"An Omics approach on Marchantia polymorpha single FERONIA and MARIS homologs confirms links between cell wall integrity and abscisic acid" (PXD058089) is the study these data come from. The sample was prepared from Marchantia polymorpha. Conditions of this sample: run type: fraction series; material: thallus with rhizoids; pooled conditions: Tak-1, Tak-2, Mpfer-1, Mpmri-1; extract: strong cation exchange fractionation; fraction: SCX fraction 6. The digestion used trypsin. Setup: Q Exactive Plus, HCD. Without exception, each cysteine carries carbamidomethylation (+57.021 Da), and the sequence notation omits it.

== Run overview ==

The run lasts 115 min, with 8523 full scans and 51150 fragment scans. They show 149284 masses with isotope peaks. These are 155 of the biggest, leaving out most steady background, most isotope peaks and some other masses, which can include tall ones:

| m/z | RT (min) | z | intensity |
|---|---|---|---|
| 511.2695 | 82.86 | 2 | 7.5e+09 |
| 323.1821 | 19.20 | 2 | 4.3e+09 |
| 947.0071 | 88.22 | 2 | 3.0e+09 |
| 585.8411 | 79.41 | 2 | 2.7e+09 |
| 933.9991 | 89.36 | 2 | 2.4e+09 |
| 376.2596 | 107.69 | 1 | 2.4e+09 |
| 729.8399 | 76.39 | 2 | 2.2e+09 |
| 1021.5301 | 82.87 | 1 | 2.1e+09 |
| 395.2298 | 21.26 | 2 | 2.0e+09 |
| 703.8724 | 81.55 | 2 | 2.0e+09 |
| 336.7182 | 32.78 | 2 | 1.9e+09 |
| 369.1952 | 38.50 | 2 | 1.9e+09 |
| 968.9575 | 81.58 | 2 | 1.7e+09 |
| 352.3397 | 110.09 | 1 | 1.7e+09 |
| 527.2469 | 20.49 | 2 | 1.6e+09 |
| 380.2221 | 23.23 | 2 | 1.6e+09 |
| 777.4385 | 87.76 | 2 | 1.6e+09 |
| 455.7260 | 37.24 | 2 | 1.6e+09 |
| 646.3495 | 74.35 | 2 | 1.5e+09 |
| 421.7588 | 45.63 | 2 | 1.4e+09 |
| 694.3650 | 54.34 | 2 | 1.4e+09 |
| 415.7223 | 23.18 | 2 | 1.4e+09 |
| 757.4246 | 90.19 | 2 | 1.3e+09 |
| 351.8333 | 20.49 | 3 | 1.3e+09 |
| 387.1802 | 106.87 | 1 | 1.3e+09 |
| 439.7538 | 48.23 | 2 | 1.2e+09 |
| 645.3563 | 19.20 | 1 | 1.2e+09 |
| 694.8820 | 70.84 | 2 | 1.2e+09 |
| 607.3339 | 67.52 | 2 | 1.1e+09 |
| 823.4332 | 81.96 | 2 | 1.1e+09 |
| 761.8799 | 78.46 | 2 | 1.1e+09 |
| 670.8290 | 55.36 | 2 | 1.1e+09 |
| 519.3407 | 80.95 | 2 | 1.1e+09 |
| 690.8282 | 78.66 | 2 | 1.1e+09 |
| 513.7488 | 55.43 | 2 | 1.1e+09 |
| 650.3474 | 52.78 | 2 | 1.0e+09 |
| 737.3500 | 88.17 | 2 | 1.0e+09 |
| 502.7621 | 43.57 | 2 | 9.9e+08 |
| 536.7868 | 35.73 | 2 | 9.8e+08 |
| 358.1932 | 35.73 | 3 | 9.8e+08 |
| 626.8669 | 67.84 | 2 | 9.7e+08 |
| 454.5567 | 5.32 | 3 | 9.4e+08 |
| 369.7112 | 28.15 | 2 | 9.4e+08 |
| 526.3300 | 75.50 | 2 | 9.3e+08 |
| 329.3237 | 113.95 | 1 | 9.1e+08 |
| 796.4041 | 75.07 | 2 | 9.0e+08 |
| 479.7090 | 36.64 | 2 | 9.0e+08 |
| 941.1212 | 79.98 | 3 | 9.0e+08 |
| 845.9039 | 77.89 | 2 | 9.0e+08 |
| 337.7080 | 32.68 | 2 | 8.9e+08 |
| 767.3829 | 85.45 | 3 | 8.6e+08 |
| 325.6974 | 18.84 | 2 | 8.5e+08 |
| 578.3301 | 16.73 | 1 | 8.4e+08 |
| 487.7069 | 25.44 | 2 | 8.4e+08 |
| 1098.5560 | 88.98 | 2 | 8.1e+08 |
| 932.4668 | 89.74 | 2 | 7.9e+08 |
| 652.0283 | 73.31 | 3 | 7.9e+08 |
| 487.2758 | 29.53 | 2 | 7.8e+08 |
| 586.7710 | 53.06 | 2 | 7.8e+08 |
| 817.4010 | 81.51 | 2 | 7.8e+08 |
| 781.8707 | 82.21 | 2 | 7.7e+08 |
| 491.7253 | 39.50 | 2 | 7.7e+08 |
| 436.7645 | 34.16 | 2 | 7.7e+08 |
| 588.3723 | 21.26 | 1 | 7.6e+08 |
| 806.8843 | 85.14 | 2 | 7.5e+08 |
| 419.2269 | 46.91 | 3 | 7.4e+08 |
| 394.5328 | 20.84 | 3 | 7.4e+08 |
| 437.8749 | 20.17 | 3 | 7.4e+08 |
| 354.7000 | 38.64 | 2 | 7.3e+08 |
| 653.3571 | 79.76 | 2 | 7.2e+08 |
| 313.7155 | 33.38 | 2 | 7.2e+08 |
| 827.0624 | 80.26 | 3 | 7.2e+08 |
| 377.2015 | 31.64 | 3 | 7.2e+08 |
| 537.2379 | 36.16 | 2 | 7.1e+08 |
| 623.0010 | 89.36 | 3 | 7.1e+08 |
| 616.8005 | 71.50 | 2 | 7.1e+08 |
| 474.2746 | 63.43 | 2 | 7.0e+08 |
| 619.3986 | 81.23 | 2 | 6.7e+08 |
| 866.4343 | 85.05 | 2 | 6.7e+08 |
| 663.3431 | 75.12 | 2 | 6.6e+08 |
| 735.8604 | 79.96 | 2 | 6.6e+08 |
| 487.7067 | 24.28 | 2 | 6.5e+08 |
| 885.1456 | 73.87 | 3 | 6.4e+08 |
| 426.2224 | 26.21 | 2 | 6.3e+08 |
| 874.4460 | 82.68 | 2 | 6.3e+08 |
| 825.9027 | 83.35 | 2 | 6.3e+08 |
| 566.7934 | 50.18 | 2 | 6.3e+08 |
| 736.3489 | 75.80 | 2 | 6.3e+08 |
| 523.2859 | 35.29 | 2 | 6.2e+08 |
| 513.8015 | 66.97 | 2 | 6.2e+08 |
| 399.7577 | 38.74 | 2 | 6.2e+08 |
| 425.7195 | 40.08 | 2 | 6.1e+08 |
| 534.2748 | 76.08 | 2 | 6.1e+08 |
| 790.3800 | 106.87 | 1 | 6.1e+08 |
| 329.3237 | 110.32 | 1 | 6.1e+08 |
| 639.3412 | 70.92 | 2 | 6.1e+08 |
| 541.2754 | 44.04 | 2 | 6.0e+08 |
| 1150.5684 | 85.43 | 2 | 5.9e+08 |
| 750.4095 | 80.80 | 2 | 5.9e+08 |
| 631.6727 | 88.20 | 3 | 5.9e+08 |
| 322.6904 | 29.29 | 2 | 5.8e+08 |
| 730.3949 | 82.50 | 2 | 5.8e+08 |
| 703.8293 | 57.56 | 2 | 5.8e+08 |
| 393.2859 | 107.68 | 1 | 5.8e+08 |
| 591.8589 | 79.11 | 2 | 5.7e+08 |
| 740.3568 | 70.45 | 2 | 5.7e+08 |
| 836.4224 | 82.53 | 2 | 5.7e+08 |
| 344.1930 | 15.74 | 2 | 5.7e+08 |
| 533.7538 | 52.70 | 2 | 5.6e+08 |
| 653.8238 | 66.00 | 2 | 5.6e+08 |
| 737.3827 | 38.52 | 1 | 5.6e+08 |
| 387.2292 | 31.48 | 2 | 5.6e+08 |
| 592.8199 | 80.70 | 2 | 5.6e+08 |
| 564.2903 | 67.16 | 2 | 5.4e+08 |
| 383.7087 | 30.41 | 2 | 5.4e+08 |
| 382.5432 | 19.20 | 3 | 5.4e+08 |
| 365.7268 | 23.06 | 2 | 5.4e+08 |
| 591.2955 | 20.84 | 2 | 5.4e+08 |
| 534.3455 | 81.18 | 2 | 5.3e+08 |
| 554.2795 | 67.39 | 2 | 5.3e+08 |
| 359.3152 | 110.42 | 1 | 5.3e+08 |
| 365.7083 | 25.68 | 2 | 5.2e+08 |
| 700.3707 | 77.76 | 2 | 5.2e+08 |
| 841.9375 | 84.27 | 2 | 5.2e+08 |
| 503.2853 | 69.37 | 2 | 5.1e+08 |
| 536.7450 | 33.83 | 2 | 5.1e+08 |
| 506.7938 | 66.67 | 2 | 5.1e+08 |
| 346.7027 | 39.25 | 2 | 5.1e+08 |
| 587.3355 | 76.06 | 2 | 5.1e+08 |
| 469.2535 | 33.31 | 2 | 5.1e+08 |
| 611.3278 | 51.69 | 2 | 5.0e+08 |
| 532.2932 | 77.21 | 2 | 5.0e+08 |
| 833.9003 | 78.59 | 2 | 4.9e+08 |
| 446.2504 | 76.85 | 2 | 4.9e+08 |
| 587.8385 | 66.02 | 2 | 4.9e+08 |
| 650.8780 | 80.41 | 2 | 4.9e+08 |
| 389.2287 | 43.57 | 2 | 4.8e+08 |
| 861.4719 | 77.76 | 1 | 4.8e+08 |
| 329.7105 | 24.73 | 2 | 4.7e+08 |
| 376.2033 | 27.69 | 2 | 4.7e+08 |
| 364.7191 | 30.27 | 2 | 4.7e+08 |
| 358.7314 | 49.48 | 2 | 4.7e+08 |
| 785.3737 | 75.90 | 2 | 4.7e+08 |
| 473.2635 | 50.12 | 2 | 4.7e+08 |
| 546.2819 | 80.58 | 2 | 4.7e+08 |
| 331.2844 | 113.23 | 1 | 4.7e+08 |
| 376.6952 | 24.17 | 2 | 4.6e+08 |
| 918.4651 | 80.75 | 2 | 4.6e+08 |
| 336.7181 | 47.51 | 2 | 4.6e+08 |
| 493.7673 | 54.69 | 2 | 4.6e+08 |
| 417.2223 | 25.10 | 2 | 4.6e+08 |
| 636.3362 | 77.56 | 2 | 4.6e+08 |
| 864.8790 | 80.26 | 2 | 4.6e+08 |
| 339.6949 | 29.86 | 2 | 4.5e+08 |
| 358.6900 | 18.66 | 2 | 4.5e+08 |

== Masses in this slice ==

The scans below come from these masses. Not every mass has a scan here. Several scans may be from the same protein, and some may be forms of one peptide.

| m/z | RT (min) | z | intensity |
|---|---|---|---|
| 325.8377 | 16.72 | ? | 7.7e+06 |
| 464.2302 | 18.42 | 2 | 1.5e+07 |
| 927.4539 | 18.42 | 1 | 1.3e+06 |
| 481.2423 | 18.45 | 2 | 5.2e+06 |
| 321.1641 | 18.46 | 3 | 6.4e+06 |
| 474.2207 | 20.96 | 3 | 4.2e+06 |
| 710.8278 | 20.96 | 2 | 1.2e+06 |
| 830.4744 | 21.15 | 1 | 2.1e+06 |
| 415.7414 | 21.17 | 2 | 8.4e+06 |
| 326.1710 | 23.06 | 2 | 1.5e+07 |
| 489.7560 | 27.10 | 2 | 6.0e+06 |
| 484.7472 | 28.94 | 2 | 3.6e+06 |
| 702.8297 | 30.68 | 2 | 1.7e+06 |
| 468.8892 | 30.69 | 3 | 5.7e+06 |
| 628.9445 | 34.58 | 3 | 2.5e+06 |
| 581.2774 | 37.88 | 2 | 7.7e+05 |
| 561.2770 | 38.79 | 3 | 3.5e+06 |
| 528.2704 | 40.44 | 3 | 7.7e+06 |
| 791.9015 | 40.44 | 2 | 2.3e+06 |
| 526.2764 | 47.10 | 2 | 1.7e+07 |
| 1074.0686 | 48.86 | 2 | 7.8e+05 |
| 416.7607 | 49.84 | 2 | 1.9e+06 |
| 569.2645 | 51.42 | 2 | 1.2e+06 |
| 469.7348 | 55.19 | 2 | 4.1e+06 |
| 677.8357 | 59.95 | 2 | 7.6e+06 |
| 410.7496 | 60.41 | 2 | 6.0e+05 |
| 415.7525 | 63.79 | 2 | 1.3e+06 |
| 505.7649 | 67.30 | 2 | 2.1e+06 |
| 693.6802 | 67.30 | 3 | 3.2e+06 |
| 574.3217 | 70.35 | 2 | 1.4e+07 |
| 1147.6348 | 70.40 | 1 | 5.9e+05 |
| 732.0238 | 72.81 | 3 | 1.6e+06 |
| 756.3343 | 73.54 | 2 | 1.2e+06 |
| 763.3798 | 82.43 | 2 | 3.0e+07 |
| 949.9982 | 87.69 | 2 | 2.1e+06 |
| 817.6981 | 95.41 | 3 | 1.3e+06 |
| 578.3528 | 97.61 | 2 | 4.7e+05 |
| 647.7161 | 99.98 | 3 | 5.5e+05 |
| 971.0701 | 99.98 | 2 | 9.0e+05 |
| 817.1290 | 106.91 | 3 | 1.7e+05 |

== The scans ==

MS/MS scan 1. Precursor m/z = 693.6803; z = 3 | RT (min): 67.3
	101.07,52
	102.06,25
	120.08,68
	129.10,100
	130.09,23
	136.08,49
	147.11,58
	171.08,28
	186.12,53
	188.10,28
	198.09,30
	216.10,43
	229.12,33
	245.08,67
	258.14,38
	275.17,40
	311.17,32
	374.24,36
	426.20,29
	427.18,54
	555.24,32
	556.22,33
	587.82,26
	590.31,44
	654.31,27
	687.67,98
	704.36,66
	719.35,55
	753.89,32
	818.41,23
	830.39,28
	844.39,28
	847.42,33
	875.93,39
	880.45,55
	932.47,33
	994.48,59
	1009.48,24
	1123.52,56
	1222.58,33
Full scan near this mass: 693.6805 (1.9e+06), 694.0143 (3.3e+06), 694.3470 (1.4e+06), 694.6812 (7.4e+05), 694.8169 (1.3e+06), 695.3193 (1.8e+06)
Interpreted peaks: {"101.07": "a1", "102.06": "Imm-E", "120.08": "Imm-F", "129.10": "y1-H2O", "130.09": "y1-NH3", "147.11": "y1", "186.12": "internal GK", "188.10": "a2", "198.09": "b2-H2O", "216.10": "b2", "229.12": "internal LD", "245.08": "internal DE", "258.14": "y2-NH3", "275.17": "y2", "311.17": "b3-H2O", "374.24": "y3", "426.20": "b4-H2O", "427.18": "b4-NH3", "555.24": "b5-H2O", "556.22": "b5-NH3", "590.31": "y5", "654.31": "b6-H2O", "687.67": "prec-H2O^3", "704.36": "y12^2", "719.35": "y6", "753.89": "y13^2", "818.41": "y14^2", "830.39": "y7-NH3", "844.39": "b15-H2O^2", "847.42": "y7", "875.93": "y15^2", "932.47": "y16^2", "994.48": "y8", "1123.52": "y9"}
Candidates, best first: {"QSLDEVGKVEFQETDVQK": "confident"}
From: Cullin-associated NEDD8-dissociated protein 1 (Mp_1g02440, A0AAF6AKQ6)

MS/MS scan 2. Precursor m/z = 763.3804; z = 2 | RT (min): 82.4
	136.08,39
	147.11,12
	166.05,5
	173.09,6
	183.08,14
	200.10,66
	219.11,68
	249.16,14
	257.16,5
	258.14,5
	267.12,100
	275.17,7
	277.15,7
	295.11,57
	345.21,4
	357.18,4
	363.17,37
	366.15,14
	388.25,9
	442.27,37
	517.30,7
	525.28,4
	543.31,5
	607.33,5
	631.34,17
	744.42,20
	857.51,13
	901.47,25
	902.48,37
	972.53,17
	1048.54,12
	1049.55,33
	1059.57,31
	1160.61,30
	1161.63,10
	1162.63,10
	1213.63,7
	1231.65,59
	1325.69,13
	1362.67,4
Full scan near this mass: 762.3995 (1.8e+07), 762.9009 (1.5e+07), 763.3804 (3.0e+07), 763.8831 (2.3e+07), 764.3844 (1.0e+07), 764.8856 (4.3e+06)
Interpreted peaks: {"136.08": "Imm-Y", "147.11": "y1", "173.09": "internal AT", "257.16": "y2-H2O", "258.14": "y2-NH3", "267.12": "a2", "275.17": "y2", "295.11": "b2", "357.18": "internal LNE", "366.15": "b3", "388.25": "y3", "517.30": "y4", "607.33": "y11-H2O^2", "631.34": "y5", "744.42": "y6", "857.51": "y7", "972.53": "y8", "1059.57": "y9", "1160.61": "y10", "1213.63": "y11-H2O", "1231.65": "y11"}
Candidates, best first: {"YMATSDLLNELQK": "confident"}
From: Cullin-associated NEDD8-dissociated protein 1 (Mp_1g02440, A0AAF6AKQ6)

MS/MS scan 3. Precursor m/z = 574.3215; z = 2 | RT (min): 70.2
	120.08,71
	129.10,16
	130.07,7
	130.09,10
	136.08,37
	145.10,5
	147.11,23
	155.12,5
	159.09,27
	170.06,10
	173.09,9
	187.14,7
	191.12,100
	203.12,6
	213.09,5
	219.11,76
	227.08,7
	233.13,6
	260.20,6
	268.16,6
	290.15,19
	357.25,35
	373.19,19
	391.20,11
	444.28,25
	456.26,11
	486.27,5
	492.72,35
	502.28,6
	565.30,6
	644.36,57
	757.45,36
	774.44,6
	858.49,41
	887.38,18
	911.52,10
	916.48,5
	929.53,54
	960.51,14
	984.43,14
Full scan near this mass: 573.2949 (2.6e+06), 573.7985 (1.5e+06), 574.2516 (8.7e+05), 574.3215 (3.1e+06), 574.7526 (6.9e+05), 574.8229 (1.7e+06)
Interpreted peaks: {"120.08": "Imm-F", "129.10": "y1-H2O", "130.09": "y1-NH3", "145.10": "internal AT-CO", "147.11": "y1", "173.09": "internal AT", "191.12": "a2", "219.11": "b2", "260.20": "y2", "290.15": "b3", "357.25": "y3", "373.19": "b4-H2O", "391.20": "b4", "444.28": "y4", "456.26": "y9-H2O^2", "486.27": "b5-H2O", "644.36": "y6", "757.45": "y7", "858.49": "y8", "911.52": "y9-H2O", "929.53": "y9"}
Candidates, best first: {"AFATIAESPLK": "confident"}
From: Cullin-associated NEDD8-dissociated protein 1 (Mp_1g02440, A0AAF6AKQ6)

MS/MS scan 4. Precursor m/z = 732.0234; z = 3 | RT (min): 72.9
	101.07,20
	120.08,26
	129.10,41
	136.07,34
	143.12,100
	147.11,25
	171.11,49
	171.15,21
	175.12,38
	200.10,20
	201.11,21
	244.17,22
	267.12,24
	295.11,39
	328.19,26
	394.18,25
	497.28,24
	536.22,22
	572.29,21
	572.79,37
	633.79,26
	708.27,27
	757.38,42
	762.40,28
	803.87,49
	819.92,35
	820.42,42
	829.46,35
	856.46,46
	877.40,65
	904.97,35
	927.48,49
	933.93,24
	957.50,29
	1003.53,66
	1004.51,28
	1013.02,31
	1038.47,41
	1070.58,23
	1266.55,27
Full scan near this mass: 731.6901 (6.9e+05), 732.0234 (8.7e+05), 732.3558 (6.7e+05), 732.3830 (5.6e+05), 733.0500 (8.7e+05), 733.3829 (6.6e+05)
Interpreted peaks: {"101.07": "Imm-Q", "129.10": "y1-H2O", "147.11": "y1", "328.19": "internal DLV", "633.79": "y11^2", "757.38": "b7", "820.42": "y7", "856.46": "b8", "927.48": "b9", "1038.47": "y9", "1266.55": "y11"}
Candidates, best first: {"KGNQTDLVAPMSMTQIDSEK picked at isotope +1": "probable"}
From: RNA helicase (AXG93_3491s1080, A0A176VMW9)

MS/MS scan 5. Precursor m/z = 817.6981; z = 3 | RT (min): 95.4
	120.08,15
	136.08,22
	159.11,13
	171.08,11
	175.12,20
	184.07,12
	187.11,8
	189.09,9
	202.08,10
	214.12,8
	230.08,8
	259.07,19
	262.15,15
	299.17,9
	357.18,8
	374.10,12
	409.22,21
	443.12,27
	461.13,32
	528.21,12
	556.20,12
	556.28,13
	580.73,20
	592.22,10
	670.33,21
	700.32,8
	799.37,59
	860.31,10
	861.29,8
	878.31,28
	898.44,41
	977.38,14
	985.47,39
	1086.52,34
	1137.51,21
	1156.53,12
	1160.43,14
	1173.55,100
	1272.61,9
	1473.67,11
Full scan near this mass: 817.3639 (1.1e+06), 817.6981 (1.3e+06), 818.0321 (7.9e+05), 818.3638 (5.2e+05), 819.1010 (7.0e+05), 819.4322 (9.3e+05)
Interpreted peaks: {"120.08": "Imm-F", "159.11": "internal SV-CO", "171.08": "internal ST-H2O", "175.12": "y1", "184.07": "internal NS-H2O", "187.11": "internal SV", "189.09": "internal ST", "202.08": "internal NS", "214.12": "internal VN", "230.08": "internal ND", "259.07": "b2-H2O", "262.15": "y2", "374.10": "b3-H2O", "409.22": "y3", "461.13": "b4-H2O", "556.28": "y4", "592.22": "b5", "670.33": "y5", "799.37": "y6", "860.31": "b8-H2O", "861.29": "b8-NH3", "878.31": "b8", "898.44": "y7", "977.38": "b9", "985.47": "y8", "1086.52": "y9", "1156.53": "y10-NH3", "1160.43": "b11-H2O", "1173.55": "y10", "1272.61": "y11"}
Candidates, best first: {"EM[Oxidation]DSLGNDVNSVSTSVENFFSR picked at isotope +1": "confident"}
From: DUF538 family protein (AXG93_4794s1280, A0A176VI96)

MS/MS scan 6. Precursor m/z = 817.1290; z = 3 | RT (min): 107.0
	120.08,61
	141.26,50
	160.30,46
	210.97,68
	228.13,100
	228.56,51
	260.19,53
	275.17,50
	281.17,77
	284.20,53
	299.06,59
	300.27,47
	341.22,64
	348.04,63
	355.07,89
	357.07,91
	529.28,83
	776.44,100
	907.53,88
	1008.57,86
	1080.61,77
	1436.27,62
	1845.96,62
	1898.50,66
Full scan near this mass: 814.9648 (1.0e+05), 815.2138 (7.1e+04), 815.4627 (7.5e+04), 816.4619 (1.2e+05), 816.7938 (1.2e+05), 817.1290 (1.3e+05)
Interpreted peaks: -
Candidates, best first: no peptide assigned

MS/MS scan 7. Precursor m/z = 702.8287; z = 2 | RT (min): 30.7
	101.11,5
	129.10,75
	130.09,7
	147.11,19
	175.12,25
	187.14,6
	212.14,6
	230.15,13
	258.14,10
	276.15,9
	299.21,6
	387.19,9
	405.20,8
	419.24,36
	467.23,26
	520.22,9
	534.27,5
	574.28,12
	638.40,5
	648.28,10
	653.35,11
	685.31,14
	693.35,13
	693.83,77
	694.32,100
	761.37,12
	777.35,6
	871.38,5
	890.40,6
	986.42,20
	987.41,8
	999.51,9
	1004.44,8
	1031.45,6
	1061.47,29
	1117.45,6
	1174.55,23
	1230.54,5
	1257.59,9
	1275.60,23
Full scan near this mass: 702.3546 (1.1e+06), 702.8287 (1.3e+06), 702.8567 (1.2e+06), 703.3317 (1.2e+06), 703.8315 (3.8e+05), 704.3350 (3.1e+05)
Interpreted peaks: {"175.12": "y1", "419.24": "y3", "467.23": "y7^2", "534.27": "y4", "574.28": "y9^2", "693.83": "prec-H2O^2", "694.32": "prec-NH3^2", "777.35": "y6", "986.42": "b8", "1031.45": "y8-NH3", "1117.45": "b9", "1230.54": "b10"}
Candidates, best first: {"QEVDRNEDMIR": "confident"}
From: Cullin-associated NEDD8-dissociated protein 1 (Mp_1g02440, A0AAF6AKQ6)
Probably co-isolated: KTIGNEIQDEEK (2+, m/z 702.35): y1 147.11, b2 230.15, y2 276.15, y3 405.20, y4 520.22, y5 648.28, y6 761.37, b9 999.51, y9 1061.47, y10 1174.55, b11 1257.59, y11 1275.60

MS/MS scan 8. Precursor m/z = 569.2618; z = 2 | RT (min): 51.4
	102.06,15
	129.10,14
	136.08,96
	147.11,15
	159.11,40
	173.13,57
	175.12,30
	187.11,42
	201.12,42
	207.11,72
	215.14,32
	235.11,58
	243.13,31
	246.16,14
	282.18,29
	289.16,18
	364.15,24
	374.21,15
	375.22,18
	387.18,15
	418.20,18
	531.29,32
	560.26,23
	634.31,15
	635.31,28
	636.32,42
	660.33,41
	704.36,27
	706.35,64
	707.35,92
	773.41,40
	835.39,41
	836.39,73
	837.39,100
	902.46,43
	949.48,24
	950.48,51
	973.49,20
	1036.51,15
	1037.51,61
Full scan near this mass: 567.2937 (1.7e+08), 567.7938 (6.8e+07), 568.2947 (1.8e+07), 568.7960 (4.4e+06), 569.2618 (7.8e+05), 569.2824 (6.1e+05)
Interpreted peaks: {"102.06": "Imm-E", "129.10": "y1-H2O", "147.11": "y1", "387.18": "y3-H2O", "418.20": "y6^2", "560.26": "prec-H2O^2", "704.36": "y5", "835.39": "y6"}
Candidates, best first: {"QSSMWIEEK": "possible", "SVDCSVDIDK": "unlikely"}
Different peptides fit this precursor.
From: Uncharacterized protein (MARPO_0008s0059, A0A2R6XMF2), if the peptide is right

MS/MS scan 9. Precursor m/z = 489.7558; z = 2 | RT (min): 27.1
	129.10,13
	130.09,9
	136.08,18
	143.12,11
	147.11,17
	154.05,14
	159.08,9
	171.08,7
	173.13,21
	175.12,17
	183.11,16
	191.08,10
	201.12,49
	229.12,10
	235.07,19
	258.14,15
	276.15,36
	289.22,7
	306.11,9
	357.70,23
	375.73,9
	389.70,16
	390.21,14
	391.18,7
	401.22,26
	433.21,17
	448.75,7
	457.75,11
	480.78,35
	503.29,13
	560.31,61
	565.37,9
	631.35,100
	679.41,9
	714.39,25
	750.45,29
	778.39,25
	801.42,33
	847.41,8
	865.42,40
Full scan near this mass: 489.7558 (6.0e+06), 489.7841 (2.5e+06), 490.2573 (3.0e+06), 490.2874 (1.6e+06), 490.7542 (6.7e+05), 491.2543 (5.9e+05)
Interpreted peaks: {"173.13": "a2", "175.12": "y1", "183.11": "b2-H2O", "201.12": "b2", "235.07": "internal SM[Oxidation]", "306.11": "internal SM[Oxidation]A", "357.70": "y7-CH4SO^2", "389.70": "y7^2", "390.21": "y3", "401.22": "y8-CH4SO^2", "433.21": "y8^2", "457.75": "prec-CH4SO^2", "503.29": "y4", "560.31": "y5", "631.35": "y6", "714.39": "y7-CH4SO", "778.39": "y7", "801.42": "y8-CH4SO", "847.41": "y8-H2O", "865.42": "y8"}
Candidates, best first: {"ISM[Oxidation]AGLNTR": "confident"}
From: Aspartate aminotransferase (AXG93_3384s1440, A0A176WEN9)

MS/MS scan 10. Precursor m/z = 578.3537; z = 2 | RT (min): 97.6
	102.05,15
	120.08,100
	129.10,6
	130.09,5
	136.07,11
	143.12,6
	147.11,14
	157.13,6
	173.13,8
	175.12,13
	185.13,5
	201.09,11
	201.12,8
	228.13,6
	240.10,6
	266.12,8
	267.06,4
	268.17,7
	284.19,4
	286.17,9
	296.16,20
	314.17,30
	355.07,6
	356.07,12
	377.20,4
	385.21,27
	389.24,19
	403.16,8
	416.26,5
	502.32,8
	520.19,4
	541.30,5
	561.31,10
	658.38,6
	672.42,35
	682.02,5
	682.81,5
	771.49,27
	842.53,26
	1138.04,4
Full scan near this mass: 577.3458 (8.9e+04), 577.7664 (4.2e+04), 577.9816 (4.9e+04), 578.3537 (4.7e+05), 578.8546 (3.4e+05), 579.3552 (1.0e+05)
Interpreted peaks: {"102.05": "Imm-E", "129.10": "y1-H2O", "130.09": "y1-NH3", "147.11": "y1", "157.13": "internal LA-CO", "173.13": "internal SL-CO", "185.13": "internal LA", "201.09": "b2", "201.12": "internal SL", "228.13": "internal AVG", "284.19": "internal LAV", "286.17": "a3", "296.16": "b3-H2O", "314.17": "b3", "385.21": "b4", "389.24": "y3", "502.32": "y4", "541.30": "b6", "672.42": "y6", "771.49": "y7", "842.53": "y8"}
Candidates, best first: {"[Acetyl]-ASLAVGLILEK": "confident"}
From: Cullin-associated NEDD8-dissociated protein 1 (Mp_1g02440, A0AAF6AKQ6)

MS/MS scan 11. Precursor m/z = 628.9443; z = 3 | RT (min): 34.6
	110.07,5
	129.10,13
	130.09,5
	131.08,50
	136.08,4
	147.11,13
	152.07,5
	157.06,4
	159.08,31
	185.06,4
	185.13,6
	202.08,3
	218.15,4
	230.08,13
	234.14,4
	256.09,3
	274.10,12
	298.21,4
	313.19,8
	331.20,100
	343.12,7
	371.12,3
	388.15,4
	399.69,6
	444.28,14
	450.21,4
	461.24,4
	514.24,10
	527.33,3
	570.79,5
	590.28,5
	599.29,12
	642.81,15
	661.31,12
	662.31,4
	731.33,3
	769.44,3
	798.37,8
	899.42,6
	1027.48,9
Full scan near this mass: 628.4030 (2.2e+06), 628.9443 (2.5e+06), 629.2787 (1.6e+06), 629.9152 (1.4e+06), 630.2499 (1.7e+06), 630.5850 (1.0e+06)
Interpreted peaks: -
Candidates, best first: no peptide assigned

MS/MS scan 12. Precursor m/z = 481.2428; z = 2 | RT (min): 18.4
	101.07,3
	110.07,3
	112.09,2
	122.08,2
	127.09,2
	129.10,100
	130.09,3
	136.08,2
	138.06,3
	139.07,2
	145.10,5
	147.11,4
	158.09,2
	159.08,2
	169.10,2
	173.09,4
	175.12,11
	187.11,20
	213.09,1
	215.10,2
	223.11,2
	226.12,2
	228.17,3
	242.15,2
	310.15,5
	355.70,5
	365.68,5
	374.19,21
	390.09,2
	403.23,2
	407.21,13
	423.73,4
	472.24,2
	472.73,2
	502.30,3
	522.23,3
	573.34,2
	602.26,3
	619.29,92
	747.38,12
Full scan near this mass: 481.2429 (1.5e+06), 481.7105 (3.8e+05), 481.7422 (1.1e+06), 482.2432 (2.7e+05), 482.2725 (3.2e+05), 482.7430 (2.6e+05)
Interpreted peaks: {"112.09": "Imm-R-NH3", "158.09": "y1-NH3", "175.12": "y1", "187.11": "a2", "213.09": "internal PD", "215.10": "b2", "228.17": "internal VK", "310.15": "y5^2", "365.68": "y6-NH3^2", "374.19": "y6^2", "407.21": "y3", "423.73": "y7^2", "472.24": "prec-H2O^2", "472.73": "prec-NH3^2", "522.23": "y4", "602.26": "y5-NH3", "619.29": "y5", "747.38": "y6"}
Candidates, best first: {"DVKPDMTR": "confident"}
From: Cullin-associated NEDD8-dissociated protein 1 (Mp_1g02440, A0AAF6AKQ6)

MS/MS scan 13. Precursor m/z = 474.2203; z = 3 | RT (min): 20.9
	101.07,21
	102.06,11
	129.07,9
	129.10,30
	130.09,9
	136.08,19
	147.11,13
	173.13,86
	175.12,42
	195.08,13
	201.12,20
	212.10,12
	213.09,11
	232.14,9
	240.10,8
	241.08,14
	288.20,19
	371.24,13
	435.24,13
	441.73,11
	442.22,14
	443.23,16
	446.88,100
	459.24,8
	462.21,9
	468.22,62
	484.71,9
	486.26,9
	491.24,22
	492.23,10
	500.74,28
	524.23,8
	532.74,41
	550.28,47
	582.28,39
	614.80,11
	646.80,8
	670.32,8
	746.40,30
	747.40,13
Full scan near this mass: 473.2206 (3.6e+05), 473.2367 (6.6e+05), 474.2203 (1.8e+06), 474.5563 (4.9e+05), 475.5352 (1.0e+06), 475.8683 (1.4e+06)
Relative to scan 7, the neutral mass is about 16.00 Da heavier. Recurring here: that scan's y1. Shifted by that mass, divided by the ion's charge: scan 7's y3 to 435.24, y9^2 to 582.28.
Interpreted peaks: {"101.07": "a1", "102.06": "Imm-E", "175.12": "y1", "240.10": "b2-H2O", "241.08": "b2-NH3", "288.20": "y2", "371.24": "y3-CH4SO", "435.24": "y3", "468.22": "prec-H2O^3", "484.71": "b8-H2O^2", "486.26": "y4-CH4SO", "500.74": "y8-CH4SO^2", "524.23": "y8-NH3^2", "532.74": "y8^2", "550.28": "y9-CH4SO^2", "582.28": "y9^2", "614.80": "y10-CH4SO^2", "646.80": "y10^2"}
Candidates, best first: {"QEVDRNEDM[Oxidation]IR": "confident"}
From: Cullin-associated NEDD8-dissociated protein 1 (Mp_1g02440, A0AAF6AKQ6)

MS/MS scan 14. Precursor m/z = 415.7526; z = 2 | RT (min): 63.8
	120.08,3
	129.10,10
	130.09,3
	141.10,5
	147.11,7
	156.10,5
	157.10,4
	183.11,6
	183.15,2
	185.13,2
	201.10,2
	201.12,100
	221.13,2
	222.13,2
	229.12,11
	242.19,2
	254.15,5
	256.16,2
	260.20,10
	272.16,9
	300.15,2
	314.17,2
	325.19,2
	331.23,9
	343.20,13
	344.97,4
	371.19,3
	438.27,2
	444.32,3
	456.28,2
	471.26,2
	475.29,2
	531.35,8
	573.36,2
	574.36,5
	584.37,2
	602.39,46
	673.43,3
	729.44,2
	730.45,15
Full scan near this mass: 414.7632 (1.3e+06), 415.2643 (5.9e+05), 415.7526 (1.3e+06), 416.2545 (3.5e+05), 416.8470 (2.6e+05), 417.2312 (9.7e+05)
Interpreted peaks: {"129.10": "y1-H2O", "130.09": "y1-NH3", "147.11": "y1", "185.13": "internal IA", "201.12": "a2", "229.12": "b2", "242.19": "y2-H2O", "260.20": "y2", "272.16": "a3", "300.15": "b3", "331.23": "y3", "343.20": "internal ASIA", "444.32": "y4", "531.35": "y5", "584.37": "y6-H2O", "602.39": "y6"}
Candidates, best first: {"DIASIALK": "confident"}
From: Cullin-associated NEDD8-dissociated protein 1 (Mp_1g02440, A0AAF6AKQ6)

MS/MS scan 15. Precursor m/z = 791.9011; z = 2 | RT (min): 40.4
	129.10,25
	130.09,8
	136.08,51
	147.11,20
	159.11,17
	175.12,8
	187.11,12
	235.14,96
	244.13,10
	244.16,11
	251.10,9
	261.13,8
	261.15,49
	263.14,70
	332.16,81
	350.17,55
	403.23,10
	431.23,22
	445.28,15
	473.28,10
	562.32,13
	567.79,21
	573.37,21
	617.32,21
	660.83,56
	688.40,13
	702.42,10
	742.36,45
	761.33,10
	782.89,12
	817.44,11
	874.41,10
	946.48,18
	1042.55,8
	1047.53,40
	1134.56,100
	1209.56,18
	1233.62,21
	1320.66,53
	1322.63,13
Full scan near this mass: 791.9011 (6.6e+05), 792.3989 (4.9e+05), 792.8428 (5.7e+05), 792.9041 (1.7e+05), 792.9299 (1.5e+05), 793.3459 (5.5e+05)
Interpreted peaks: {"129.10": "y1-H2O", "130.09": "y1-NH3", "136.08": "Imm-Y", "147.11": "y1", "159.11": "internal SV-CO", "187.11": "internal SV", "235.14": "a2", "244.13": "y2-NH3", "251.10": "internal YS", "261.15": "y2", "263.14": "b2", "332.16": "b3-H2O", "350.17": "b3", "431.23": "b4-H2O", "445.28": "y4", "567.79": "y10^2", "573.37": "y5", "617.32": "y11^2", "660.83": "y12^2", "688.40": "y6", "742.36": "y13^2", "782.89": "prec-H2O^2", "817.44": "y7", "946.48": "y8", "1047.53": "y9", "1134.56": "y10", "1209.56": "b11", "1233.62": "y11", "1320.66": "y12", "1322.63": "b12"}
Candidates, best first: {"VYSVSTEEDKAINK": "confident"}
From: DUF538 family protein (AXG93_4794s1280, A0A176VI96)

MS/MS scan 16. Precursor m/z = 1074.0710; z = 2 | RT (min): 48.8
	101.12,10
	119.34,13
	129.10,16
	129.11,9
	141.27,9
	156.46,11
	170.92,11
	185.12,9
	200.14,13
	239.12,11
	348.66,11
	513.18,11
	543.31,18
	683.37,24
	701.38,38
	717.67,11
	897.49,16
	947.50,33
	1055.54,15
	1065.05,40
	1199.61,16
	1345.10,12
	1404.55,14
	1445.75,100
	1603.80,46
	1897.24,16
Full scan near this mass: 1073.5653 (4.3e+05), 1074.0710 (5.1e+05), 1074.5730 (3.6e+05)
Interpreted peaks: {"129.10": "y1-H2O", "200.14": "b2", "543.31": "b5", "683.37": "b7-H2O", "701.38": "b7", "947.50": "y9", "1065.05": "prec-NH3^2", "1199.61": "b12", "1445.75": "y14", "1603.80": "y16"}
Candidates, best first: {"AKTEIGTPATTQPLETTSTAK picked at isotope +1": "possible"}
From: Protein kinase domain-containing protein (MARPO_0025s0051, A0A2R6XB84), if the peptide is right

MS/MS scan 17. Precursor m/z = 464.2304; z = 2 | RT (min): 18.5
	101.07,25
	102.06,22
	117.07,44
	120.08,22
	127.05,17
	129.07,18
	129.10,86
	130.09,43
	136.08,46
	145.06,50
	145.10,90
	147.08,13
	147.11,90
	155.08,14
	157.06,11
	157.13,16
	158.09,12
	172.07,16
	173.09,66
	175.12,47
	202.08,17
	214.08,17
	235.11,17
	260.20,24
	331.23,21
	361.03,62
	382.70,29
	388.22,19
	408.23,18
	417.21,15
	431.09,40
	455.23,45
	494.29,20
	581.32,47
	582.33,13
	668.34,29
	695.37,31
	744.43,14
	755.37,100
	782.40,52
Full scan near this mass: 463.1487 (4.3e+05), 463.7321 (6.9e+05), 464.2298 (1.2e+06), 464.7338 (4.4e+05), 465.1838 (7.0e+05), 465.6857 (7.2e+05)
Interpreted peaks: {"117.07": "a2", "127.05": "b2-H2O", "129.10": "y1-H2O", "130.09": "y1-NH3", "136.08": "Imm-Y", "145.06": "b2", "147.11": "y1", "214.08": "b3-H2O", "260.20": "y2", "331.23": "y3", "382.70": "y7-H2O^2", "494.29": "y4", "695.37": "y6", "782.40": "y7"}
Candidates, best first: {"GSSNSYAIK picked at isotope +1": "probable"}

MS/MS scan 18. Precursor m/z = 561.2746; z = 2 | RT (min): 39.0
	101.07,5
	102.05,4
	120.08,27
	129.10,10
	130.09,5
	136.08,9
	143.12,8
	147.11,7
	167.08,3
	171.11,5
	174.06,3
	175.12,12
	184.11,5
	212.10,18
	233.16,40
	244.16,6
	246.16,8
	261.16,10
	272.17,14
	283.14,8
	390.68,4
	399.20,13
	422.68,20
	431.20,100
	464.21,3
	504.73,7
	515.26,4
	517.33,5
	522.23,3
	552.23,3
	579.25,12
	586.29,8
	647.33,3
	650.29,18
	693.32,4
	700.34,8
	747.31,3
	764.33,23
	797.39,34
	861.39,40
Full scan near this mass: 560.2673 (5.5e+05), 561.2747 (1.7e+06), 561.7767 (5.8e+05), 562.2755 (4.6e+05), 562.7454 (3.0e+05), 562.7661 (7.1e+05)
Interpreted peaks: {"102.05": "Imm-E", "120.08": "Imm-F", "175.12": "y1", "184.11": "internal PN-CO", "212.10": "internal PN", "233.16": "a2", "246.16": "y2", "261.16": "b2", "283.14": "internal PNA", "399.20": "y8-CH4SO^2", "422.68": "y8-NH3^2", "431.20": "y8^2", "504.73": "y9^2", "515.26": "y5-CH4SO", "522.23": "y4", "579.25": "y5", "586.29": "y6-CH4SO", "650.29": "y6", "700.34": "y7-CH4SO", "747.31": "y7-NH3", "764.33": "y7", "797.39": "y8-CH4SO", "861.39": "y8"}
Candidates, best first: {"IFPNAGM[Oxidation]EAR": "confident"}
From: Aspartate aminotransferase (AXG93_3384s1440, A0A176WEN9)

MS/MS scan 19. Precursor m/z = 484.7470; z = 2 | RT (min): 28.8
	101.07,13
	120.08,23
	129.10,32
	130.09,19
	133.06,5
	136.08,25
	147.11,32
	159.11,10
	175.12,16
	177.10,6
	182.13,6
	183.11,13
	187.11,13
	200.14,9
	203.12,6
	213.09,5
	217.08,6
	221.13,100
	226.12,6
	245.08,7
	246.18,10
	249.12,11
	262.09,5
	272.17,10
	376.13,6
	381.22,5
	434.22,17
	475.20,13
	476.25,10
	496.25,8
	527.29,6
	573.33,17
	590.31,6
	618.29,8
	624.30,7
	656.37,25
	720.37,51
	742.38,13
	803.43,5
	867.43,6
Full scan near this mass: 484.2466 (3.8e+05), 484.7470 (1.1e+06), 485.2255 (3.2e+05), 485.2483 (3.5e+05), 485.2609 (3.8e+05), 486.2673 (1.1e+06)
Interpreted peaks: {"120.08": "Imm-F", "129.10": "y1-H2O", "130.09": "y1-NH3", "147.11": "y1", "221.13": "a2", "246.18": "y2", "249.12": "b2", "262.09": "internal M[Oxidation]N", "376.13": "internal M[Oxidation]NN", "434.22": "y7^2", "475.20": "internal M[Oxidation]NNV", "573.33": "y5", "656.37": "y6-CH4SO", "720.37": "y6", "803.43": "y7-CH4SO", "867.43": "y7"}
Candidates, best first: {"TFM[Oxidation]NNVVK": "probable"}
From: Cullin-associated NEDD8-dissociated protein 1 (Mp_1g02440, A0AAF6AKQ6)

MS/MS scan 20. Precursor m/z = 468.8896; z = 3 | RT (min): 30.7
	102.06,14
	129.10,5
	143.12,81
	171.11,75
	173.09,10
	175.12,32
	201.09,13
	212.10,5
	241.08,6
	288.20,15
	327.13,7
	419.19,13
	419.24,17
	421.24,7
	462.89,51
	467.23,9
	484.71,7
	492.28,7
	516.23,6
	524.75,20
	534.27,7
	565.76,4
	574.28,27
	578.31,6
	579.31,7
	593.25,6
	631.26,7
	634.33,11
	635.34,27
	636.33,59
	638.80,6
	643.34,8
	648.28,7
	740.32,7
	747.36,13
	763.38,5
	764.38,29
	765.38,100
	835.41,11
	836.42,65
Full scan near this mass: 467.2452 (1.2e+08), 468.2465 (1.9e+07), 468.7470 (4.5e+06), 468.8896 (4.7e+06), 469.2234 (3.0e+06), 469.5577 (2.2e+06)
The same neutral mass as scan 7, in a different charge state and at about the same time. The peaks in common include scan 7's y1, y3, y4, y7^2 and y9^2.
Interpreted peaks: {"102.06": "Imm-E", "175.12": "y1", "241.08": "b2-NH3", "288.20": "y2", "419.24": "y3", "462.89": "prec-H2O^3", "467.23": "y7^2", "484.71": "b8-H2O^2", "516.23": "y8-NH3^2", "524.75": "y8^2", "534.27": "y4", "565.76": "y9-NH3^2", "574.28": "y9^2", "638.80": "y10^2"}
Candidates, best first: {"QEVDRNEDMIR": "confident"}
From: Cullin-associated NEDD8-dissociated protein 1 (Mp_1g02440, A0AAF6AKQ6)

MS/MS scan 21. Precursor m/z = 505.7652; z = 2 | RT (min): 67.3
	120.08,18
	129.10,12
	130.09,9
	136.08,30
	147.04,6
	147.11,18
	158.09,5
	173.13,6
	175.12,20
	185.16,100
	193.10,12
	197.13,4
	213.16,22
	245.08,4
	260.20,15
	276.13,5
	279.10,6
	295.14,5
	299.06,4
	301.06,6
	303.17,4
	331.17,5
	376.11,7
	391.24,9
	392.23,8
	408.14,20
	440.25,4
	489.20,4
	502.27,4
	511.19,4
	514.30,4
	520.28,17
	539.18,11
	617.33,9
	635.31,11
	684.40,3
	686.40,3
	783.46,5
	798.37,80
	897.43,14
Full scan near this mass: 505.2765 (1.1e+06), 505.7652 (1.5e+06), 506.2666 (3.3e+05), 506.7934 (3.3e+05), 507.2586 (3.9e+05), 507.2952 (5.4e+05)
Interpreted peaks: {"129.10": "y1-H2O", "130.09": "y1-NH3", "136.08": "Imm-Y", "147.11": "y1", "185.16": "a2", "213.16": "b2", "245.08": "internal DE", "260.20": "y2", "279.10": "internal YD", "376.11": "internal DEM", "391.24": "y3", "408.14": "internal YDE", "489.20": "internal DEML", "502.27": "y4-H2O", "520.28": "y4", "539.18": "internal YDEM", "635.31": "y5", "798.37": "y6", "897.43": "y7"}
Candidates, best first: {"LVYDEMLK": "confident"}
From: RNA helicase (AXG93_3491s1080, A0A176VMW9)

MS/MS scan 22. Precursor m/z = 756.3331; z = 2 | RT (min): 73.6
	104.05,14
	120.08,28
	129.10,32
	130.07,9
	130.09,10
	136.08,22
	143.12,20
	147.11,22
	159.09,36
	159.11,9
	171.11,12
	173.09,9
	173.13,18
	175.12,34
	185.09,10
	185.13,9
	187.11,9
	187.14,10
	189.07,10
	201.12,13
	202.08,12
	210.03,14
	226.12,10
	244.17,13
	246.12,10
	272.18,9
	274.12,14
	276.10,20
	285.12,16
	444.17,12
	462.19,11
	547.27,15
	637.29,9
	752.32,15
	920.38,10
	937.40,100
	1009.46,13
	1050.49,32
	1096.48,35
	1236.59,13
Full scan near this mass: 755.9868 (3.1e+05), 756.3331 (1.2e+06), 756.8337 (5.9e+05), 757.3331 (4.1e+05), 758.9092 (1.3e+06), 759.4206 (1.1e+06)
Interpreted peaks: {"104.05": "Imm-M", "120.08": "Imm-F", "129.10": "y1-H2O", "130.09": "y1-NH3", "143.12": "internal LG-CO", "147.11": "y1", "159.09": "Imm-W", "171.11": "internal LG", "189.07": "b2", "246.12": "internal SW-CO", "274.12": "internal SW", "276.10": "b3", "444.17": "b4-H2O", "462.19": "b4", "637.29": "y5", "752.32": "y6", "920.38": "y8-NH3", "937.40": "y8", "1050.49": "y9"}
Candidates, best first: {"MGSWLGQDDFNNK": "confident"}
From: Protein kinase domain-containing protein (MARPO_0025s0051, A0A2R6XB84)

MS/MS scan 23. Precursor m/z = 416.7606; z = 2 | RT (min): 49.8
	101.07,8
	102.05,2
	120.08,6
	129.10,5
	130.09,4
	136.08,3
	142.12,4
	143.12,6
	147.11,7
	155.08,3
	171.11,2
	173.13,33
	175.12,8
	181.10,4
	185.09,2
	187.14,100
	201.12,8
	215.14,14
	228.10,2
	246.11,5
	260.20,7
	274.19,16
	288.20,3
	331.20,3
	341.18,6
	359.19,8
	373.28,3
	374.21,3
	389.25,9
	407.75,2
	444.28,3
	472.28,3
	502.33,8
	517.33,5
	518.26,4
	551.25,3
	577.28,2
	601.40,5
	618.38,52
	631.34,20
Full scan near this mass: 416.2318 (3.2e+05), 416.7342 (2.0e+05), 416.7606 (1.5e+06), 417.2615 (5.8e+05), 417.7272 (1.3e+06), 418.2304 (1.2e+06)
Interpreted peaks: {"129.10": "y1-H2O", "130.09": "y1-NH3", "147.11": "y1", "173.13": "internal SL-CO", "187.14": "a2", "201.12": "internal SL", "215.14": "b2", "228.10": "internal TGS-H2O", "246.11": "internal TGS", "260.20": "y2", "359.19": "internal ITGS", "373.28": "y3", "407.75": "prec-H2O^2", "517.33": "y5", "618.38": "y6"}
Candidates, best first: {"TITGSLLK": "confident"}
From: Protein kinase domain-containing protein (MARPO_0025s0051, A0A2R6XB84)

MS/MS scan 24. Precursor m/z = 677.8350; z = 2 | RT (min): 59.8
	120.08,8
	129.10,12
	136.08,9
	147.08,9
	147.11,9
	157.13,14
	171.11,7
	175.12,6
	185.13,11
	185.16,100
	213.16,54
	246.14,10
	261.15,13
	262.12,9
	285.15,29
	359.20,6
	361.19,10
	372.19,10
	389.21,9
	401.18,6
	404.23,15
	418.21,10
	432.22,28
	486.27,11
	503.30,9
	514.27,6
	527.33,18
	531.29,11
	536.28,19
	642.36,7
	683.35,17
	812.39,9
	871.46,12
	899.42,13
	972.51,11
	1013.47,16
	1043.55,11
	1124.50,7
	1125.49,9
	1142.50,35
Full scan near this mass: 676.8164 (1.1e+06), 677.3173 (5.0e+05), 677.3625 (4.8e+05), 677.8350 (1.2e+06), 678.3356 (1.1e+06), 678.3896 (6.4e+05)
Interpreted peaks: {"120.08": "Imm-F", "129.10": "y1-H2O", "147.11": "y1", "185.16": "a2", "213.16": "b2", "261.15": "y2", "372.19": "y3-NH3", "389.21": "y3", "536.28": "y4", "683.35": "y5", "812.39": "y6", "899.42": "y7", "1013.47": "y8", "1124.50": "y9-H2O", "1125.49": "y9-NH3", "1142.50": "y9"}
Candidates, best first: {"LVENSEFFQNK": "confident"}
From: Protein kinase domain-containing protein (MARPO_0025s0051, A0A2R6XB84)

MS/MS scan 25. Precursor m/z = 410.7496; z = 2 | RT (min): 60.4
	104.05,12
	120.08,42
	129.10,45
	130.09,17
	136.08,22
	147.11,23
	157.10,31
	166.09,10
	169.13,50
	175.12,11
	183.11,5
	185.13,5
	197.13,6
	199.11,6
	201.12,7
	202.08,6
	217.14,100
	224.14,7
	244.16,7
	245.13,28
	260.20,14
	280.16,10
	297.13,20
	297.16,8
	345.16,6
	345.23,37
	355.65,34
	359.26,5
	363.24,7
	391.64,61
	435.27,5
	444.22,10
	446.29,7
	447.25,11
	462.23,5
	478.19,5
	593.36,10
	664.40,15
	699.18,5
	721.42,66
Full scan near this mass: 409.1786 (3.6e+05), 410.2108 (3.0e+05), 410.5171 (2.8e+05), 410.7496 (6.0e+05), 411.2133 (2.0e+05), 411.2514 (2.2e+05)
Interpreted peaks: {"120.08": "Imm-F", "129.10": "a2", "130.09": "y1-NH3", "147.11": "y1", "157.10": "b2", "260.20": "y2", "359.26": "y3", "444.22": "b5-H2O", "446.29": "y4", "462.23": "b5", "593.36": "y5", "664.40": "y6", "721.42": "y7"}
Candidates, best first: {"VGAFSVLK": "confident"}
From: Cullin-associated NEDD8-dissociated protein 1 (Mp_1g02440, A0AAF6AKQ6)

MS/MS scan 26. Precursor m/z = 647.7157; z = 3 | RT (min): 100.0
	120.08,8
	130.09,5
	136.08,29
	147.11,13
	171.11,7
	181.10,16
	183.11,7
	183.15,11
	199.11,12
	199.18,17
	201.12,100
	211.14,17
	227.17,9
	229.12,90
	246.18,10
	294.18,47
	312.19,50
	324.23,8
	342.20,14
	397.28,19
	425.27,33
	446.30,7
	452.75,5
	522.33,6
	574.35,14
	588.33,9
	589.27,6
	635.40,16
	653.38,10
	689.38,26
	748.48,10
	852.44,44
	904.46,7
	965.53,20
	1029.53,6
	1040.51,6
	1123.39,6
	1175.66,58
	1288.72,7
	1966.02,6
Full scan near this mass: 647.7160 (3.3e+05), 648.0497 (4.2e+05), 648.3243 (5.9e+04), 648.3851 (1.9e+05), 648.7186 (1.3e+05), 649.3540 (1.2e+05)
Interpreted peaks: {"130.09": "y1-NH3", "136.08": "Imm-Y", "147.11": "y1", "171.11": "internal PT-CO", "181.10": "internal PT-H2O", "183.15": "internal LP-CO", "199.11": "internal PT", "199.18": "internal LL-CO", "201.12": "a2", "211.14": "internal LP", "227.17": "internal LL", "229.12": "b2", "246.18": "y2", "294.18": "internal LPT-H2O", "312.19": "internal LPT", "324.23": "internal LLP", "342.20": "b3", "425.27": "internal LLPT", "446.30": "y4", "522.33": "internal PTLLP", "574.35": "y5", "588.33": "y10^2", "653.38": "b6", "689.38": "y6", "852.44": "y7", "965.53": "y8", "1175.66": "y10"}
Candidates, best first: {"DLLPTLLPLLYDQTVVK": "confident"}
From: Cullin-associated NEDD8-dissociated protein 1 (Mp_1g02440, A0AAF6AKQ6)

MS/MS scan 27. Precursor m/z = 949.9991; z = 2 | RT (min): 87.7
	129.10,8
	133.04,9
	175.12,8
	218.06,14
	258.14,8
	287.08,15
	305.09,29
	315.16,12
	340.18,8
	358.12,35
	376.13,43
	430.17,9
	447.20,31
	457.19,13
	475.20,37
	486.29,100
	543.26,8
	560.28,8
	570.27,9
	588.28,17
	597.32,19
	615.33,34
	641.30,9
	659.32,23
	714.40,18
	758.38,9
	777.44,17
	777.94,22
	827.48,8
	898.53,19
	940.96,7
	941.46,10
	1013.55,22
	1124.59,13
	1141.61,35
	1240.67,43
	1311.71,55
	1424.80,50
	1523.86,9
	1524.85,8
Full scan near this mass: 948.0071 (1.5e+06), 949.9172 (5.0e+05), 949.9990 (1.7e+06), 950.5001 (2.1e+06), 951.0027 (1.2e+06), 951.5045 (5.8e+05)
Interpreted peaks: {"129.10": "y1-H2O", "133.04": "a1", "218.06": "b2", "258.14": "y2-H2O", "287.08": "b3-H2O", "305.09": "b3", "315.16": "internal GSAV", "340.18": "internal EPL", "358.12": "b4-H2O", "376.13": "b4", "447.20": "a5", "457.19": "b5-H2O", "475.20": "b5", "486.29": "y4", "570.27": "b6-H2O", "588.28": "b6", "597.32": "y5-H2O", "615.33": "y5", "641.30": "b7-H2O", "659.32": "b7", "714.40": "y6", "758.38": "b8", "898.53": "y8", "1013.55": "y9", "1124.59": "y10-NH3", "1141.61": "y10", "1240.67": "y11", "1311.71": "y12", "1424.80": "y13", "1523.86": "y14"}
Candidates, best first: {"CGSAVLAVQDALVEPLEK": "confident"}
From: Cullin-associated NEDD8-dissociated protein 1 (Mp_1g02440, A0AAF6AKQ6)

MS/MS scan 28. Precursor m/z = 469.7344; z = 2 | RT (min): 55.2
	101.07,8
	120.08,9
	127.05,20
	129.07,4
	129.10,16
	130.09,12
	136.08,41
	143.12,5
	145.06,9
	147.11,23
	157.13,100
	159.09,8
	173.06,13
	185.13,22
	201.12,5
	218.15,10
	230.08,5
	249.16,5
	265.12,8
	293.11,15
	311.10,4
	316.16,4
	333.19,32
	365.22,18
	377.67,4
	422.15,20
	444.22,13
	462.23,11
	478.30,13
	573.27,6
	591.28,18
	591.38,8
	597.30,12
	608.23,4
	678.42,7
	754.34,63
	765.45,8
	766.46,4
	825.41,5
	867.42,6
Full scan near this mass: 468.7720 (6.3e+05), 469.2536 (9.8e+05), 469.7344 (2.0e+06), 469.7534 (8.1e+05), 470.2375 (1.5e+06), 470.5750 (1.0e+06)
Interpreted peaks: {"129.10": "y1-H2O", "130.09": "y1-NH3", "136.08": "Imm-Y", "147.11": "y1", "157.13": "a2", "159.09": "Imm-W", "185.13": "b2", "265.12": "internal YE-CO", "293.11": "internal YE", "316.16": "y2-NH3", "333.19": "y2", "377.67": "y5^2", "422.15": "internal YEE", "444.22": "y3-H2O", "462.23": "y3", "573.27": "y4-H2O", "591.28": "y4", "608.23": "internal YEEW", "754.34": "y5", "867.42": "y6"}
Candidates, best first: {"ALYEEWK": "confident"}
From: Aspartate aminotransferase (AXG93_3384s1440, A0A176WEN9)
Probably co-isolated: GDSSLIFAK (2+, m/z 469.25): b2 173.06, y2 218.15, y3 365.22, y4 478.30, y5 591.38, y6 678.42, y7 765.45

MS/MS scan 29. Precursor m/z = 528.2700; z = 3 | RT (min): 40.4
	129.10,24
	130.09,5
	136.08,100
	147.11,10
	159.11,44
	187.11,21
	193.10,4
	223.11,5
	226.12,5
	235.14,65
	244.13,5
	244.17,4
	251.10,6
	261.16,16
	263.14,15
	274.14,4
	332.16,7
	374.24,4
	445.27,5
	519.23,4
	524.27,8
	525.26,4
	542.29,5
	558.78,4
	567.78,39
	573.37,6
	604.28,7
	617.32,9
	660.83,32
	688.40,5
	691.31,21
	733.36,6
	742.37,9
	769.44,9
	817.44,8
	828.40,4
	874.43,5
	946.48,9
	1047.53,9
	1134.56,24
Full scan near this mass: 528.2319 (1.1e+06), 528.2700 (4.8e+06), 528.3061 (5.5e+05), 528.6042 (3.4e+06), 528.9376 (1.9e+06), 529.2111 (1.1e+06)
Same neutral mass as scan 15, in a different charge state and at about the same time. The peaks in common include that scan's y7, y8, y9, y10, y10^2, y11^2, y12^2 and y13^2.
Interpreted peaks: {"129.10": "y1-H2O", "130.09": "y1-NH3", "136.08": "Imm-Y", "147.11": "y1", "159.11": "internal SV-CO", "187.11": "internal SV", "223.11": "internal YS-CO", "235.14": "a2", "244.13": "y2-NH3", "251.10": "internal YS", "261.16": "y2", "263.14": "b2", "274.14": "internal SVS", "332.16": "b3-H2O", "374.24": "y3", "445.27": "y4", "524.27": "y9^2", "558.78": "y10-H2O^2", "567.78": "y10^2", "573.37": "y5", "617.32": "y11^2", "660.83": "y12^2", "688.40": "y6", "733.36": "y13-H2O^2", "742.37": "y13^2", "817.44": "y7", "946.48": "y8", "1047.53": "y9", "1134.56": "y10"}
Candidates, best first: {"VYSVSTEEDKAINK": "confident"}
From: DUF538 family protein (AXG93_4794s1280, A0A176VI96)

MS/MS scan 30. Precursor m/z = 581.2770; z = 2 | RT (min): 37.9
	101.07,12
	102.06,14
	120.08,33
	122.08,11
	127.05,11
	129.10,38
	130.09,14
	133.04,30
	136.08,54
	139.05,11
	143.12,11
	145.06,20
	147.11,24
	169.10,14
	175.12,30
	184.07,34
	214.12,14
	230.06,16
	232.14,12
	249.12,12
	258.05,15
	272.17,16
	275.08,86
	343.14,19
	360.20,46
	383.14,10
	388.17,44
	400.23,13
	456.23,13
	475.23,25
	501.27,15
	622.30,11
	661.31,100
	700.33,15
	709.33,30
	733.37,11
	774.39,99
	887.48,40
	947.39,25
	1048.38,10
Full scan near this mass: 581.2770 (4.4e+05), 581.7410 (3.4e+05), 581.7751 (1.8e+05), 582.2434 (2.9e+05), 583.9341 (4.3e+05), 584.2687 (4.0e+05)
Interpreted peaks: {"101.07": "Imm-Q", "133.04": "a1", "175.12": "y1", "258.05": "b2-NH3", "272.17": "y2", "275.08": "b2", "388.17": "b3", "400.23": "y3", "501.27": "y4", "661.31": "y5", "774.39": "y6", "887.48": "y7"}
Candidates, best first: {"CNIICTQPR": "confident"}
From: RNA helicase (AXG93_3491s1080, A0A176VMW9)

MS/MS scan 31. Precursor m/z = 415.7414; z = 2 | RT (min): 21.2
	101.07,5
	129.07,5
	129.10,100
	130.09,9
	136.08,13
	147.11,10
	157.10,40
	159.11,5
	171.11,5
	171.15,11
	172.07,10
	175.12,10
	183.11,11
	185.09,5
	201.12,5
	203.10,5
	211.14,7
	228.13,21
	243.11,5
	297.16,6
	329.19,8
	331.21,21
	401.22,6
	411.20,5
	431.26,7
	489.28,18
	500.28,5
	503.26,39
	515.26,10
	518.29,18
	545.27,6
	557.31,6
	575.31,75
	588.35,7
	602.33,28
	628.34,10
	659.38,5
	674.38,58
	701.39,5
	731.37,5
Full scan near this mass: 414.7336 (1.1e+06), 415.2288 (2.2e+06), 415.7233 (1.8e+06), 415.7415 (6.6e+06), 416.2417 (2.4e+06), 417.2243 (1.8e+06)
Interpreted peaks: {"129.10": "a2", "130.09": "y1-NH3", "147.11": "y1", "157.10": "b2", "171.11": "internal GI", "172.07": "internal GGG", "431.26": "y5", "500.28": "y6-H2O", "518.29": "y6", "557.31": "y7-H2O", "575.31": "y7", "674.38": "y8"}
Candidates, best first: {"GVVGSGGGIK": "confident"}
From: Protein kinase domain-containing protein (MARPO_0025s0051, A0A2R6XB84)
Probably co-isolated: GAVVGDGVR (2+, m/z 415.23): b2 129.07, y1 175.12, b3 228.13, y3 331.21, y5 503.26, y6 602.33, y7 701.39

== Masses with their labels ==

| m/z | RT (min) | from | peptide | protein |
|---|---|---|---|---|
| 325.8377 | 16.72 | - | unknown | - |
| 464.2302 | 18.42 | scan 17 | GSSNSYAIK picked at isotope +1 | - |
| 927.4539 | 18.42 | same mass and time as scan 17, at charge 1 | GSSNSYAIK picked at isotope +1 | - |
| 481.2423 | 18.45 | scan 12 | DVKPDMTR | Cullin-associated NEDD8-dissociated protein 1 (A0AAF6AKQ6) |
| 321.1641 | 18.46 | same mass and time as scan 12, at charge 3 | DVKPDMTR | Cullin-associated NEDD8-dissociated protein 1 (A0AAF6AKQ6) |
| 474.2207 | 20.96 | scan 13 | QEVDRNEDM[Oxidation]IR | Cullin-associated NEDD8-dissociated protein 1 (A0AAF6AKQ6) |
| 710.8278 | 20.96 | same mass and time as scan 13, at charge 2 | QEVDRNEDM[Oxidation]IR | Cullin-associated NEDD8-dissociated protein 1 (A0AAF6AKQ6) |
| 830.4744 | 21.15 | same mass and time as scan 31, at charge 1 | GVVGSGGGIK | Protein kinase domain-containing protein (A0A2R6XB84) |
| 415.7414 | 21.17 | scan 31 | GVVGSGGGIK | Protein kinase domain-containing protein (A0A2R6XB84) |
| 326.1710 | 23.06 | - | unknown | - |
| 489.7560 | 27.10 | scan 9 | ISM[Oxidation]AGLNTR | Aspartate aminotransferase (A0A176WEN9) |
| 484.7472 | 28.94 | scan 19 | TFM[Oxidation]NNVVK | Cullin-associated NEDD8-dissociated protein 1 (A0AAF6AKQ6) |
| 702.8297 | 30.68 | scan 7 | QEVDRNEDMIR | Cullin-associated NEDD8-dissociated protein 1 (A0AAF6AKQ6) |
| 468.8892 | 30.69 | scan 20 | QEVDRNEDMIR | Cullin-associated NEDD8-dissociated protein 1 (A0AAF6AKQ6) |
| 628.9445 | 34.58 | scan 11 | unknown | - |
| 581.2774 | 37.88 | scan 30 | CNIICTQPR | RNA helicase (A0A176VMW9) |
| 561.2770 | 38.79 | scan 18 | IFPNAGM[Oxidation]EAR | Aspartate aminotransferase (A0A176WEN9) |
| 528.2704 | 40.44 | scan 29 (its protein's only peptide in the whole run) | VYSVSTEEDKAINK | DUF538 family protein (A0A176VI96) (rests on one peptide) |
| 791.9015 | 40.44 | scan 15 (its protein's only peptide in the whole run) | VYSVSTEEDKAINK | DUF538 family protein (A0A176VI96) (rests on one peptide) |
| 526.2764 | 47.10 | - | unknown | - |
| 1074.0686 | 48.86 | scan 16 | AKTEIGTPATTQPLETTSTAK picked at isotope +1 (uncertain) | Protein kinase domain-containing protein (A0A2R6XB84), if the peptide is right |
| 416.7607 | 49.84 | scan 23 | TITGSLLK | Protein kinase domain-containing protein (A0A2R6XB84) |
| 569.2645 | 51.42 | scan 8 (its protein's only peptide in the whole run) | QSSMWIEEK (uncertain) | Uncharacterized protein (A0A2R6XMF2), if the peptide is right (rests on one peptide) |
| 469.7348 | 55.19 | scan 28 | ALYEEWK | Aspartate aminotransferase (A0A176WEN9) |
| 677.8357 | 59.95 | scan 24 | LVENSEFFQNK | Protein kinase domain-containing protein (A0A2R6XB84) |
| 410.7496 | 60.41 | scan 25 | VGAFSVLK | Cullin-associated NEDD8-dissociated protein 1 (A0AAF6AKQ6) |
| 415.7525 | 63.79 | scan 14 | DIASIALK | Cullin-associated NEDD8-dissociated protein 1 (A0AAF6AKQ6) |
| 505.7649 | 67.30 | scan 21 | LVYDEMLK | RNA helicase (A0A176VMW9) |
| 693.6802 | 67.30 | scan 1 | QSLDEVGKVEFQETDVQK | Cullin-associated NEDD8-dissociated protein 1 (A0AAF6AKQ6) |
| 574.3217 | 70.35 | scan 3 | AFATIAESPLK | Cullin-associated NEDD8-dissociated protein 1 (A0AAF6AKQ6) |
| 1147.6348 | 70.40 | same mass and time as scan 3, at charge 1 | AFATIAESPLK | Cullin-associated NEDD8-dissociated protein 1 (A0AAF6AKQ6) |
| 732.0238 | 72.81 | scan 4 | KGNQTDLVAPMSMTQIDSEK picked at isotope +1 | RNA helicase (A0A176VMW9) |
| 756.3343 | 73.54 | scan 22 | MGSWLGQDDFNNK | Protein kinase domain-containing protein (A0A2R6XB84) |
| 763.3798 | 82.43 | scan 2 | YMATSDLLNELQK | Cullin-associated NEDD8-dissociated protein 1 (A0AAF6AKQ6) |
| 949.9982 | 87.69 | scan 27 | CGSAVLAVQDALVEPLEK | Cullin-associated NEDD8-dissociated protein 1 (A0AAF6AKQ6) |
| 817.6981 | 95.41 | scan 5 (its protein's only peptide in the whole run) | EM[Oxidation]DSLGNDVNSVSTSVENFFSR picked at isotope +1 | DUF538 family protein (A0A176VI96) (rests on one peptide) |
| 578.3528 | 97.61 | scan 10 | [Acetyl]-ASLAVGLILEK | Cullin-associated NEDD8-dissociated protein 1 (A0AAF6AKQ6) |
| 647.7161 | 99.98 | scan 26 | DLLPTLLPLLYDQTVVK | Cullin-associated NEDD8-dissociated protein 1 (A0AAF6AKQ6) |
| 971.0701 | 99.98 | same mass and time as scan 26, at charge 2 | DLLPTLLPLLYDQTVVK | Cullin-associated NEDD8-dissociated protein 1 (A0AAF6AKQ6) |
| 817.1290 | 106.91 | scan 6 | unknown | - |

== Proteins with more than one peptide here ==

- Scans 1, 2, 3, 7, 10, 12, 13, 14, 19, 20, 25, 26 and 27: 11 peptides of Cullin-associated NEDD8-dissociated protein 1 (Mp_1g02440, A0AAF6AKQ6). These scans cover residues 2-12, 22-34, 102-109, 221-228, 446-453, 626-636, 919-936, 1048-1064, 1140-1157, 1170-1180 and 1203-1210 of its 1238 residues.
- Scans 4, 21 and 30: 3 peptides of RNA helicase (AXG93_3491s1080, A0A176VMW9). These scans cover residues 239-258, 450-458 and 806-813 of its 1205 residues.
- Scans 5, 15 and 29: 2 peptides of DUF538 family protein (AXG93_4794s1280, A0A176VI96). These scans cover residues 20-41 and 129-142 of its 170 residues.
- Scans 9, 18 and 28: 3 peptides of Aspartate aminotransferase (AXG93_3384s1440, A0A176WEN9). These scans cover residues 229-238, 397-403 and 470-478 of its 495 residues.
- Scans 22, 23, 24 and 31: 4 peptides of Protein kinase domain-containing protein (MARPO_0025s0051, A0A2R6XB84). These scans cover residues 7-16, 276-286, 352-364 and 438-445 of its 825 residues. Scan 16 may belong here too.